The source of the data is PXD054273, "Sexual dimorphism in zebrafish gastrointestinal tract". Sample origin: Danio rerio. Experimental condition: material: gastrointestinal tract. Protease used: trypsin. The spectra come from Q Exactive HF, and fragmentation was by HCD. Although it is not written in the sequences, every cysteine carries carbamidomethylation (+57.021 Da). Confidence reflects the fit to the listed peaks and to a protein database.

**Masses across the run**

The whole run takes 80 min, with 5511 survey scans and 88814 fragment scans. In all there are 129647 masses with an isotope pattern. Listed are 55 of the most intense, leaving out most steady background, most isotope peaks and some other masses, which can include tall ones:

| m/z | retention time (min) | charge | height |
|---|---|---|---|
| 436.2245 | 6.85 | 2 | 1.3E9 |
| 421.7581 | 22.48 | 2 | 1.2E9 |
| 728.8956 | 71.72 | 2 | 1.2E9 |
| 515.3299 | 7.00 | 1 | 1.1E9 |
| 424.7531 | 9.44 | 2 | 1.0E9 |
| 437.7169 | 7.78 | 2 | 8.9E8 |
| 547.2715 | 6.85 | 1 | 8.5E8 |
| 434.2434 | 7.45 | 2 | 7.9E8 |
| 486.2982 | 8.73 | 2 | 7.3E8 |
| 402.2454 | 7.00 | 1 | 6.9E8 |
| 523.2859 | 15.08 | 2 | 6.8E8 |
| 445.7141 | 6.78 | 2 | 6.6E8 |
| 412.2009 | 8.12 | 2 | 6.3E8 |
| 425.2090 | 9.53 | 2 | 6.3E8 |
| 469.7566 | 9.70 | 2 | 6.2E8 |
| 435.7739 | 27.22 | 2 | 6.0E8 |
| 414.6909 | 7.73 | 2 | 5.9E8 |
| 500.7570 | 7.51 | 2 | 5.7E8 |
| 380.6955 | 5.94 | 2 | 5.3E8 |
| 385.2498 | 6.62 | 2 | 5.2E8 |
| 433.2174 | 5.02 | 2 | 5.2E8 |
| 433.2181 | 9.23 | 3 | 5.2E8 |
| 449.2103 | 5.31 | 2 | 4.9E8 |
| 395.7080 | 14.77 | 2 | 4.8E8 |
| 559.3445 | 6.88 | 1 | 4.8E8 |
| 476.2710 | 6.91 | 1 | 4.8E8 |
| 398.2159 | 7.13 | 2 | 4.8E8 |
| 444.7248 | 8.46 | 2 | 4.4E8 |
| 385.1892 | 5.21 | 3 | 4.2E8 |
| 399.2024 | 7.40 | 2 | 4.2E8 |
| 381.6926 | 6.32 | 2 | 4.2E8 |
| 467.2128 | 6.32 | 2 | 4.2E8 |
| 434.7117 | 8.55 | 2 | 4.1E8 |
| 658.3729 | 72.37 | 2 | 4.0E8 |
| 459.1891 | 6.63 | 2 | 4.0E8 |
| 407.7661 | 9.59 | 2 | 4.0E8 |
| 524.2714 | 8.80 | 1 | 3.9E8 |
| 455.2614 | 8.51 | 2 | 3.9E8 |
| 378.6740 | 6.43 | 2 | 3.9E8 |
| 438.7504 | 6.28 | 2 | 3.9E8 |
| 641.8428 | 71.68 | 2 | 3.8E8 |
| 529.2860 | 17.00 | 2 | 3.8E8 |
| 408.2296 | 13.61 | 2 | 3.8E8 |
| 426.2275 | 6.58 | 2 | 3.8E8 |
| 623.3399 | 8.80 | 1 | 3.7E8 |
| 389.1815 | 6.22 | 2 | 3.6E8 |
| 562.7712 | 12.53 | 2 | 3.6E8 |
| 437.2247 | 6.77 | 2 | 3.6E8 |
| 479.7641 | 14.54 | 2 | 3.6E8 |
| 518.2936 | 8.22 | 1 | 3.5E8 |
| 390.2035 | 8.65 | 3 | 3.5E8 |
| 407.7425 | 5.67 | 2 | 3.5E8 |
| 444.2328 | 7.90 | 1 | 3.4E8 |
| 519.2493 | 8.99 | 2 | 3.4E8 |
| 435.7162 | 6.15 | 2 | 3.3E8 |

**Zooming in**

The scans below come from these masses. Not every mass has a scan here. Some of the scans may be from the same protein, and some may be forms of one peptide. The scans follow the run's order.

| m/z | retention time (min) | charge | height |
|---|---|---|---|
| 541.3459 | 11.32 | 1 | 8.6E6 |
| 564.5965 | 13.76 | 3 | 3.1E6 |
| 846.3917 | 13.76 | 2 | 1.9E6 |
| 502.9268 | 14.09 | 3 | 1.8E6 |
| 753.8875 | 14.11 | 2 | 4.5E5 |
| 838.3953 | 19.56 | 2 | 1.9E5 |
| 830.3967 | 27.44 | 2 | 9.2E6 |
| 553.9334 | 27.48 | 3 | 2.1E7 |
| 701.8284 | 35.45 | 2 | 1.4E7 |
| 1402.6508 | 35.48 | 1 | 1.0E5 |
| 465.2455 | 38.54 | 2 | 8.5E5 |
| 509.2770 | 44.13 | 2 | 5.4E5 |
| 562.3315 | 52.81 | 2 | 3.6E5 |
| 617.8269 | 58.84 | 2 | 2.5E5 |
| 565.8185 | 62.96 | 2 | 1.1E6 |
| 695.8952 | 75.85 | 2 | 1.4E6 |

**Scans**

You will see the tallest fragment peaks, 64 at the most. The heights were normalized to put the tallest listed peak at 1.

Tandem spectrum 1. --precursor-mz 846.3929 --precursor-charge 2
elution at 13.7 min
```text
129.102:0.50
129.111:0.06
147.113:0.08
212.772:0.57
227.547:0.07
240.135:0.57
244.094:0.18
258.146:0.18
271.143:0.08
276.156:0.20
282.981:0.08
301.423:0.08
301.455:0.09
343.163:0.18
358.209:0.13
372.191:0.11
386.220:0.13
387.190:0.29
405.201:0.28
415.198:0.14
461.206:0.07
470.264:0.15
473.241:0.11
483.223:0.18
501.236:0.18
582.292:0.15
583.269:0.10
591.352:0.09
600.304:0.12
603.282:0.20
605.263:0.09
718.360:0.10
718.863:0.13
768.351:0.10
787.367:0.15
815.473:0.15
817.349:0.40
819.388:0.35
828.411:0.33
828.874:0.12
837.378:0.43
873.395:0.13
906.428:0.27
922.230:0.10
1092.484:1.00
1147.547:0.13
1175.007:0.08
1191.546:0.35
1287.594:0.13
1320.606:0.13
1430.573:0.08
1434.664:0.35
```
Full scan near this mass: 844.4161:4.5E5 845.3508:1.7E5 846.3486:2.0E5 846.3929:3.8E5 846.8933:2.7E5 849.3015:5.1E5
Peptide: EKNEVGESPVW[Dioxidation]EEK
Estimated probability: 90%
Protein: Regucalcin (rgn, Q6TLF6)
Interpreted peaks: 1092.48 = y9, 240.14 = b2-H2O, 129.10 = y1-H2O, 837.38 = p-H2O++, 819.39 = y6, 1191.55 = y10, 1434.66 = y12, 387.19 = y3-H2O, 405.20 = y3, 906.43 = y7, 276.16 = y2, 258.15 = b2, 483.22 = b4-H2O, 501.24 = b4, 343.16 = internal-NEV, 244.09 = internal-NE, 582.29 = b5-H2O, 415.20 = internal-PVW[Dioxidation], 873.40 = b8, 1287.59 = b11, 1320.61 = y11, 600.30 = b5, 473.24 = a4, 372.19 = b3, 583.27 = b5-NH3, 768.35 = b7-H2O, 605.26 = y4-H2O, 147.11 = y1

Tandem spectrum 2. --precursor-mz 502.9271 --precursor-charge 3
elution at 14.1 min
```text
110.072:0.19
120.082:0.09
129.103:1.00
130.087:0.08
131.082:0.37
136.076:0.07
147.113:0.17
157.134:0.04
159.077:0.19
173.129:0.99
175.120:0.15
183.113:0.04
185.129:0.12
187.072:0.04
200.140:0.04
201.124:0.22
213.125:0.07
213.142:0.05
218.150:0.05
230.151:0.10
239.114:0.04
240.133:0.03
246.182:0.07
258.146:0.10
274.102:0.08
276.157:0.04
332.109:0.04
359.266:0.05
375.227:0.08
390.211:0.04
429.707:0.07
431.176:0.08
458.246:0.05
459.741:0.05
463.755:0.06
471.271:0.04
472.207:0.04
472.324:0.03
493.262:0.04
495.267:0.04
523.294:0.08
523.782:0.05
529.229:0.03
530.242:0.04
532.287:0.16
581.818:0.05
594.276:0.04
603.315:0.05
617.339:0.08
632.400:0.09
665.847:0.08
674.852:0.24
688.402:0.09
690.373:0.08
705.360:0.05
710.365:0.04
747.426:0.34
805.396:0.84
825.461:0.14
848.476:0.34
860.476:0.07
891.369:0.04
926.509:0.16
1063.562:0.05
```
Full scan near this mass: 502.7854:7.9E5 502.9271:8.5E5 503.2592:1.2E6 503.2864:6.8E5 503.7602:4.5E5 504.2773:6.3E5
Peptide: SADAVHTHSEALLR
Estimated probability: 99%
Protein: Reticulon (rtn4b, Q4G5V0)
Interpreted peaks: 131.08 = a2, 674.85 = y12++, 110.07 = Imm-H, 159.08 = b2, 926.51 = y8, 532.29 = y9++, 175.12 = y1, 825.46 = y7, 688.40 = y6, 665.85 = y12-H2O++, 274.10 = b3, 617.34 = y11++, 463.76 = y8++, 581.82 = y10++, 523.78 = y9-NH3++, 1063.56 = y9, 710.37 = y13++, 472.32 = y4

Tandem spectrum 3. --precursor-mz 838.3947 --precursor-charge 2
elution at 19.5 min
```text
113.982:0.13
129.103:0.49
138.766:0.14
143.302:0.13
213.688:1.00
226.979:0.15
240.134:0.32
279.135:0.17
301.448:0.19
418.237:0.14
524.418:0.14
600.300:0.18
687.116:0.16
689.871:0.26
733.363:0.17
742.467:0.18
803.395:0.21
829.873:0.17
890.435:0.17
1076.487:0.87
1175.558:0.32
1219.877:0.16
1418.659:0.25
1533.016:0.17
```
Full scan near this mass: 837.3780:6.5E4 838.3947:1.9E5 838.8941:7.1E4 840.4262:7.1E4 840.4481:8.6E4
Peptide: EKNEVGESPVW[Oxidation]EEK
Estimated probability: 25%
Other possibilities: EKNEVGESP[Oxidation]VWEEK (prob. 10%)
The site of the modification is ambiguous.
Protein: Regucalcin (rgn, Q6TLF6), if the peptide is right
Interpreted peaks, taking the likeliest candidate: 1076.49 = y9, 129.10 = y1-H2O, 240.13 = b2-H2O, 1175.56 = y10, 1418.66 = y12, 803.40 = y6, 600.30 = b5, 890.44 = y7, 829.87 = p-NH3++

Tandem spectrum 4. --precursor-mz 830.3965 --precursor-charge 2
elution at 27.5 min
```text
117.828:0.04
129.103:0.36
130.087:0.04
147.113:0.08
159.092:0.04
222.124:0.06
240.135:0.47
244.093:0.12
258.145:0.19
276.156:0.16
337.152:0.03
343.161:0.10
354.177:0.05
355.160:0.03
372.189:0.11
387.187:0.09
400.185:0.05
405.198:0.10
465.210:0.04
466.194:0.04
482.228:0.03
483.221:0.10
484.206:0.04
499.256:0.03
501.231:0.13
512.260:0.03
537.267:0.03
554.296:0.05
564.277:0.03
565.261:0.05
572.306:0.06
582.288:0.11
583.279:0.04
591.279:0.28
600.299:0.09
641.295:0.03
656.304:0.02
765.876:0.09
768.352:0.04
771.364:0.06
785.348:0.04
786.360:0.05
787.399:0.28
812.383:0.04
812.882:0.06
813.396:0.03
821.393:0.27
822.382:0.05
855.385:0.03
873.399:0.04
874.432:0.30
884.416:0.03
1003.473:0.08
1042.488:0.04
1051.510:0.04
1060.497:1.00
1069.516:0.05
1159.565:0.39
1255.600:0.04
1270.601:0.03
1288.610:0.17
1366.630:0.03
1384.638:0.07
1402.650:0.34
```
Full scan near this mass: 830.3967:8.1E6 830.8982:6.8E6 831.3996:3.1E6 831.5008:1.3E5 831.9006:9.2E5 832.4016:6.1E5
Against scan 1, the neutral mass is about 31.99 Da lighter. Shared peaks include that scan's b2, b3, b4, b5, b8, y1, y2 and y3. Moved by the same mass: that scan's b11 to 1255.60, y6 to 787.40, y7 to 874.43, y9 to 1060.50, y10 to 1159.57.
Peptide: EKNEVGESPVWEEK
Estimated probability: 99%
Protein: Regucalcin (rgn, Q6TLF6)
Interpreted peaks: 1060.50 = y9, 240.14 = b2-H2O, 1159.57 = y10, 129.10 = y1-H2O, 1402.65 = y12, 874.43 = y7, 787.40 = y6, 591.28 = y4, 821.39 = p-H2O++, 258.15 = b2, 1288.61 = y11, 276.16 = y2, 501.23 = b4, 244.09 = internal-NE, 372.19 = b3, 582.29 = b5-H2O, 483.22 = b4-H2O, 343.16 = internal-NEV, 405.20 = y3, 600.30 = b5, 765.88 = y13++, 387.19 = y3-H2O, 1003.47 = y8, 147.11 = y1, 1384.64 = b12, 572.31 = a5, 354.18 = b3-H2O, 786.36 = b7, 400.19 = internal-NEVG, 1069.52 = b10, 1255.60 = b11, 130.09 = y1-NH3, 1051.51 = b10-H2O, 873.40 = b8, 484.21 = b4-NH3, 159.09 = Imm-W, 768.35 = b7-H2O, 1042.49 = y9-H2O, 855.39 = b8-H2O, 1270.60 = y11-H2O, 355.16 = b3-NH3, 1366.63 = b12-H2O, 641.30 = internal-PVWEE

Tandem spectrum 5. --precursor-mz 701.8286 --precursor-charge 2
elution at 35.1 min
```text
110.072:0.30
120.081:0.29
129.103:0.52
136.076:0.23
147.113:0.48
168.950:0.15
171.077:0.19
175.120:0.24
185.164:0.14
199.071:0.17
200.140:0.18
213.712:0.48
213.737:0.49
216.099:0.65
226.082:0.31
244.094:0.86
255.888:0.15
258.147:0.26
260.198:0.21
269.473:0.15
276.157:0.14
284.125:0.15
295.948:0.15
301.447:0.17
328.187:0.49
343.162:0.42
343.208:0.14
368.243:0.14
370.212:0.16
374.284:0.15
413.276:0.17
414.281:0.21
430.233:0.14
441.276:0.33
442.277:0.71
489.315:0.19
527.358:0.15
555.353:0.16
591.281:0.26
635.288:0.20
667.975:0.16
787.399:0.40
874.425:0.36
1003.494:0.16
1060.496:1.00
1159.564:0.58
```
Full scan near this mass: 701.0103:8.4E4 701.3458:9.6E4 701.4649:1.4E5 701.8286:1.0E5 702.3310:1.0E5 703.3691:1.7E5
Relative to scan 4, the neutral mass is about 257.14 Da lighter. The peaks in common include that scan's y1, y2, y4, y6, y7, y9 and y10. Moved by the same mass: that scan's b4 to 244.09 (b2 here), b5 to 343.16 (b3 here).
Peptide: NEVGESPVWEEK
Estimated probability: 99%
Protein: Regucalcin (rgn, Q6TLF6)
Interpreted peaks: 1060.50 = y9, 244.09 = b2, 216.10 = a2, 1159.56 = y10, 129.10 = y1-H2O, 147.11 = y1, 343.16 = b3, 787.40 = y6, 874.43 = y7, 226.08 = b2-H2O, 591.28 = y4, 258.15 = y2-H2O, 276.16 = y2

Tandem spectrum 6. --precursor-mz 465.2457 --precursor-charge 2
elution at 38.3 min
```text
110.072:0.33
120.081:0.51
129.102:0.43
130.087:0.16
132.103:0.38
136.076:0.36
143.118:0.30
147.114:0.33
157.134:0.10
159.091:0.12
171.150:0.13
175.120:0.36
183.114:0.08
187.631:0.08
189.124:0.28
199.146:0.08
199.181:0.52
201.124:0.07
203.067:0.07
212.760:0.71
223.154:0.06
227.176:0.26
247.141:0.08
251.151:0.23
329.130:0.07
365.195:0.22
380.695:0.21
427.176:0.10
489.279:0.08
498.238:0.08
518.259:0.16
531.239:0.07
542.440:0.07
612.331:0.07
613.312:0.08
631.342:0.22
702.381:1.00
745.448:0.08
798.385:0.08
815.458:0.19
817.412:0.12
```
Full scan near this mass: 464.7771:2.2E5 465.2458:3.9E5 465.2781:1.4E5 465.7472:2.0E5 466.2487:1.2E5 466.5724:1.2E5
Peptide: IHNFTQGL
Estimated probability: 95%
Protein: N-acetylneuraminate lyase (npl, Q6NYR8)
Interpreted peaks: 120.08 = Imm-F, 132.10 = y1, 110.07 = Imm-H, 189.12 = y2, 251.15 = b2, 365.20 = b3, 613.31 = b5, 798.39 = b7, 223.15 = a2

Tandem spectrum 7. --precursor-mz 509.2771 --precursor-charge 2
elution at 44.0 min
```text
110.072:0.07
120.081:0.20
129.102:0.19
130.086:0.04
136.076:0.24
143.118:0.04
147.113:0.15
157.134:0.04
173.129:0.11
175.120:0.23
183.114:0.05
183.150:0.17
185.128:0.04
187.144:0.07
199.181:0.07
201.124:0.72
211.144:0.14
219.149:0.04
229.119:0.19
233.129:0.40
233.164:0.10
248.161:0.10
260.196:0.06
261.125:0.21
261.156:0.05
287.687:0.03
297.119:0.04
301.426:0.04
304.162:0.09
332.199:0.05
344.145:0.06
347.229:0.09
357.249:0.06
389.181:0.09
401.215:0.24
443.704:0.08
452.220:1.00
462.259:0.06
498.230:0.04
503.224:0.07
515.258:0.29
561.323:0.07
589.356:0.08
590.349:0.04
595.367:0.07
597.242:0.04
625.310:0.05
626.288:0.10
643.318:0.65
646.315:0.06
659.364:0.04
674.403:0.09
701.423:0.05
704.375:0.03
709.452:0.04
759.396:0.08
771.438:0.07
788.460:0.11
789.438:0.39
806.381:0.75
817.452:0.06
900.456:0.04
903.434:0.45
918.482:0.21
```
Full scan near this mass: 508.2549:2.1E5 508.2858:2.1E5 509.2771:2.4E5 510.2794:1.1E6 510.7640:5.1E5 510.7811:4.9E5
Peptide: VEDLVDSLK
Estimated probability: 99%
Protein: Reticulon (rtn4b, Q4G5V0)
Interpreted peaks: 201.12 = a2, 789.44 = y7, 918.48 = y8, 129.10 = y1-H2O, 229.12 = b2, 147.11 = y1, 347.23 = y3, 674.40 = y6, 561.32 = y5, 771.44 = y7-H2O, 344.15 = b3, 462.26 = y4, 260.20 = y2, 130.09 = y1-NH3, 900.46 = y8-H2O

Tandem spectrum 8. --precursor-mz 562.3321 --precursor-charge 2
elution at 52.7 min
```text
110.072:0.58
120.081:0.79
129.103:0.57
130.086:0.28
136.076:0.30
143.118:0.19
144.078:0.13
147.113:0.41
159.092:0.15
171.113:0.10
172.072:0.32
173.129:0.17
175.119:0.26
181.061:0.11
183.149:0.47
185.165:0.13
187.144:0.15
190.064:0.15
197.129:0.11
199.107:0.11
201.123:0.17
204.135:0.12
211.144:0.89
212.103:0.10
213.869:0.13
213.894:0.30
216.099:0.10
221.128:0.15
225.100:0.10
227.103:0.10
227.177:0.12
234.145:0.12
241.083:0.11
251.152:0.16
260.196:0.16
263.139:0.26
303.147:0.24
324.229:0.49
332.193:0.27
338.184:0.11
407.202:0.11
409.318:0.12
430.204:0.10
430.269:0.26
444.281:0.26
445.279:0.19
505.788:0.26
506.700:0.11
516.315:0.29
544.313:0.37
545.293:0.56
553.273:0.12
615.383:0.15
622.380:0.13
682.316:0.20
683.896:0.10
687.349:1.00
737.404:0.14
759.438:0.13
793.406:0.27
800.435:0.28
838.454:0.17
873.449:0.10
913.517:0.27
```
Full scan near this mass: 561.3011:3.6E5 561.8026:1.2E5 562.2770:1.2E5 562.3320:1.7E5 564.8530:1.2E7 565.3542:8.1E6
Peptide: LPLLPCPVSK
Estimated probability: 99%
Protein: N-acetylneuraminate lyase (npl, Q6NYR8)
Interpreted peaks: 687.35 = y6, 211.14 = b2, 129.10 = y1-H2O, 324.23 = b3, 183.15 = a2, 147.11 = y1, 800.44 = y7, 130.09 = y1-NH3, 913.52 = y8, 430.27 = y4, 505.79 = y9++, 234.15 = y2
Probable second peptide in the scan: HSLSQEENGSVAIGAGK/3 at m/z 561.95, with 204.14 = y2, 225.10 = b2, 332.19 = y4, 338.18 = b3, 445.28 = y5, 516.32 = y6, 553.27 = b5, 615.38 = y7, 682.32 = b6, 759.44 = y9

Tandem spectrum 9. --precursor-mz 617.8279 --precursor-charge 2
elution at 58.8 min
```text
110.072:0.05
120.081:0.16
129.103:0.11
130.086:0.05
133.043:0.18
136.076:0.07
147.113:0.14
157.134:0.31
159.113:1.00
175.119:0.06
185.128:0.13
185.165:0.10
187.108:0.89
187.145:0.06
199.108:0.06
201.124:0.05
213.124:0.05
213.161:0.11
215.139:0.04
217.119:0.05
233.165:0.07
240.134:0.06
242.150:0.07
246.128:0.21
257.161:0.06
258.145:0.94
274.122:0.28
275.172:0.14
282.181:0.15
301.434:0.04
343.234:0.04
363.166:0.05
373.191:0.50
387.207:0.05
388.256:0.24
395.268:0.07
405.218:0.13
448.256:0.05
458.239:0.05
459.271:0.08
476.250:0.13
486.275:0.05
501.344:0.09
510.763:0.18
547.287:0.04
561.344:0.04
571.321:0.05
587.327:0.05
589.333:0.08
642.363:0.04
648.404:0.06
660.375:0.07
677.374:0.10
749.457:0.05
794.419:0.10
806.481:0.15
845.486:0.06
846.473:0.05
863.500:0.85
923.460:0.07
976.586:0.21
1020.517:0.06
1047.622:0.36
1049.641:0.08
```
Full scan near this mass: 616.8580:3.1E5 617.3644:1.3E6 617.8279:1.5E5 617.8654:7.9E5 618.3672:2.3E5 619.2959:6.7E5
Peptide: LTPEAANPFFK
Estimated probability: 90%
Protein: Ubiquitin carboxyl-terminal hydrolase 34 (usp34, A0A8M3AKU3)
Interpreted peaks: 510.76 = y9++, 120.08 = Imm-F, 147.11 = y1, 129.10 = y1-H2O, 794.42 = b8, 923.46 = y8, 1020.52 = y9, 187.15 = a2, 130.09 = y1-NH3, 215.14 = b2
Probable second peptide in the scan: SVALGGTFIIQK/2 at m/z 617.36, with 187.11 = b2, 258.15 = b3, 275.17 = y2, 388.26 = y3, 749.46 = y6, 806.48 = y7, 846.47 = b9, 863.50 = y8, 976.59 = y9, 1047.62 = y10

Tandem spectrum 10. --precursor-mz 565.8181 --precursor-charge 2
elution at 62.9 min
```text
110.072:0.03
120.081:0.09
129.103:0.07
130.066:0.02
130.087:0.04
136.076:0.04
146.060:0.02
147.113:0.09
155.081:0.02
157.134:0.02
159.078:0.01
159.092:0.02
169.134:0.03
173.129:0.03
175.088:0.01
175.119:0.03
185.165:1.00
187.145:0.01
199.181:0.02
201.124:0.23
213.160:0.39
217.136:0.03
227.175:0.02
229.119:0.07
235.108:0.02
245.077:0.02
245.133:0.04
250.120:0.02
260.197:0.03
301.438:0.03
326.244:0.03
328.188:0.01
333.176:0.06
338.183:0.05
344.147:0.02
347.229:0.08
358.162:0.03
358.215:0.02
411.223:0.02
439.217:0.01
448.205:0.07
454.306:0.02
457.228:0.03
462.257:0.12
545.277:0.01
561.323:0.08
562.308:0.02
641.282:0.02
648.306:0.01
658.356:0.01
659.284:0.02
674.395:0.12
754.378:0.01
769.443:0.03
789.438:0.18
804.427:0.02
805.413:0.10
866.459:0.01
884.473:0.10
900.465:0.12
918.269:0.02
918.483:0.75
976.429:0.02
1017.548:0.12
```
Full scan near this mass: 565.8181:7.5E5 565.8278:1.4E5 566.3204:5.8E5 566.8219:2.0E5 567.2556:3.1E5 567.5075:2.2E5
Relative to scan 7, the neutral mass is about 113.08 Da heavier. Recurring here: scan 7's y1, y2, y3, y4, y5, y7 and y8. Shifted by that mass: that scan's b3 to 457.23 (b4 here).
Peptide: LVEDLVDSLK
Estimated probability: 99%
Protein: Reticulon (rtn4b, Q4G5V0)
Interpreted peaks: 185.17 = a2, 918.48 = y8, 213.16 = b2, 201.12 = internal-SL, 789.44 = y7, 462.26 = y4, 1017.55 = y9, 900.47 = y8-H2O, 147.11 = y1, 347.23 = y3, 561.32 = y5, 229.12 = internal-VE, 129.10 = y1-H2O, 130.09 = y1-NH3, 457.23 = b4, 358.16 = internal-EDL, 173.13 = internal-SL-CO, 260.20 = y2, 344.15 = internal-VED, 245.08 = internal-ED, 439.22 = b4-H2O, 328.19 = internal-DLV

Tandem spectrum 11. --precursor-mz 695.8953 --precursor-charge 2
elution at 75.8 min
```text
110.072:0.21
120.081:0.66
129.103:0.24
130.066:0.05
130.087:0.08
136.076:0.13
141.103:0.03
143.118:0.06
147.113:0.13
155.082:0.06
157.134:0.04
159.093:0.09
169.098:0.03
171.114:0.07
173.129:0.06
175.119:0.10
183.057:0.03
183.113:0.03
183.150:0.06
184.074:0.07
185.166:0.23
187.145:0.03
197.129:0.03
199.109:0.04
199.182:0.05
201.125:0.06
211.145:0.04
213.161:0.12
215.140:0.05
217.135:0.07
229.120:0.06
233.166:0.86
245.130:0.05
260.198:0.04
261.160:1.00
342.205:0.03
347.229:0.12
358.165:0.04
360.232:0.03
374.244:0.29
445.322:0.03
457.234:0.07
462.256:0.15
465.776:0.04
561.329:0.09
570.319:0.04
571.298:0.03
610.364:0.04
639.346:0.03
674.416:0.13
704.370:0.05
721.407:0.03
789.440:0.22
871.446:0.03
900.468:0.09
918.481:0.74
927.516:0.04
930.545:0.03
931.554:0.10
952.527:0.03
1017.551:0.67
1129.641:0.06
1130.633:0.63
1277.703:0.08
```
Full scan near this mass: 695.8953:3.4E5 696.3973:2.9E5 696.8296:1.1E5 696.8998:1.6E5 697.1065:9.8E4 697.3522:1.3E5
Against scan 10, the neutral mass is about 260.15 Da heavier. Recurring here: scan 10's y1, y2, y3, y4, y5, y7, y8 and y9.
Peptide: LFLVEDLVDSLK
Estimated probability: 99%
Protein: Reticulon (rtn4b, Q4G5V0)
Interpreted peaks: 261.16 = b2, 233.17 = a2, 918.48 = y8, 1017.55 = y9, 120.08 = Imm-F, 1130.63 = y10, 374.24 = b3, 129.10 = y1-H2O, 185.17 = internal-LV-CO, 789.44 = y7, 462.26 = y4, 147.11 = y1, 674.42 = y6, 347.23 = y3, 213.16 = internal-LV, 561.33 = y5, 900.47 = y8-H2O, 130.09 = y1-NH3, 1277.70 = y11, 457.23 = internal-LVED, 201.13 = internal-SL, 229.12 = internal-VE, 173.13 = internal-SL-CO, 260.20 = y2, 358.17 = internal-EDL, 342.21 = internal-LVE, 183.11 = internal-SL-H2O, 360.23 = internal-FLV

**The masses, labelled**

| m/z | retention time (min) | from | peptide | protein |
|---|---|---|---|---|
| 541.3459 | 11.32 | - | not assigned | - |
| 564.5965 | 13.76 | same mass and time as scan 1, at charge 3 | EKNEVGESPVW[Dioxidation]EEK | rgn |
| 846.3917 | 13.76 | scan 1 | EKNEVGESPVW[Dioxidation]EEK | rgn |
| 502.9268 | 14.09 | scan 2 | SADAVHTHSEALLR | rtn4b |
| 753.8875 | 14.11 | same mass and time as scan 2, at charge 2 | SADAVHTHSEALLR | rtn4b |
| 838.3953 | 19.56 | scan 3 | EKNEVGESPVW[Oxidation]EEK (only a guess) | rgn, if the peptide is right |
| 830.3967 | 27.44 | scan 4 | EKNEVGESPVWEEK | rgn |
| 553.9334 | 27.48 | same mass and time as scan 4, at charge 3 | EKNEVGESPVWEEK | rgn |
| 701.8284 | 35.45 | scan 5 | NEVGESPVWEEK | rgn |
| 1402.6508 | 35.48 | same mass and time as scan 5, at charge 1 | NEVGESPVWEEK | rgn |
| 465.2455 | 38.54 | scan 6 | IHNFTQGL | npl |
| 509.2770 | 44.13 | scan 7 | VEDLVDSLK | rtn4b |
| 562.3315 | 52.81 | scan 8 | LPLLPCPVSK | npl |
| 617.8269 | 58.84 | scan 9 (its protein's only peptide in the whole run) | LTPEAANPFFK | usp34 (rests on one peptide) |
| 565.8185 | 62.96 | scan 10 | LVEDLVDSLK | rtn4b |
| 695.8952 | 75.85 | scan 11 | LFLVEDLVDSLK | rtn4b |

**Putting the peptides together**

- Scans 1, 4 and 5: 2 peptides of Regucalcin (rgn, Q6TLF6). These scans cover residues 12-25 of its 295 residues. Scan 3 may belong here too.
- Scans 2, 7, 10 and 11: 4 peptides of Reticulon (rtn4b, Q4G5V0). These scans cover residues 767-780 and 792-803 of its 875 residues.
- Scans 6 and 8: 2 peptides of N-acetylneuraminate lyase (npl, Q6NYR8). These scans cover residues 283-292 and 300-307 of its 307 residues.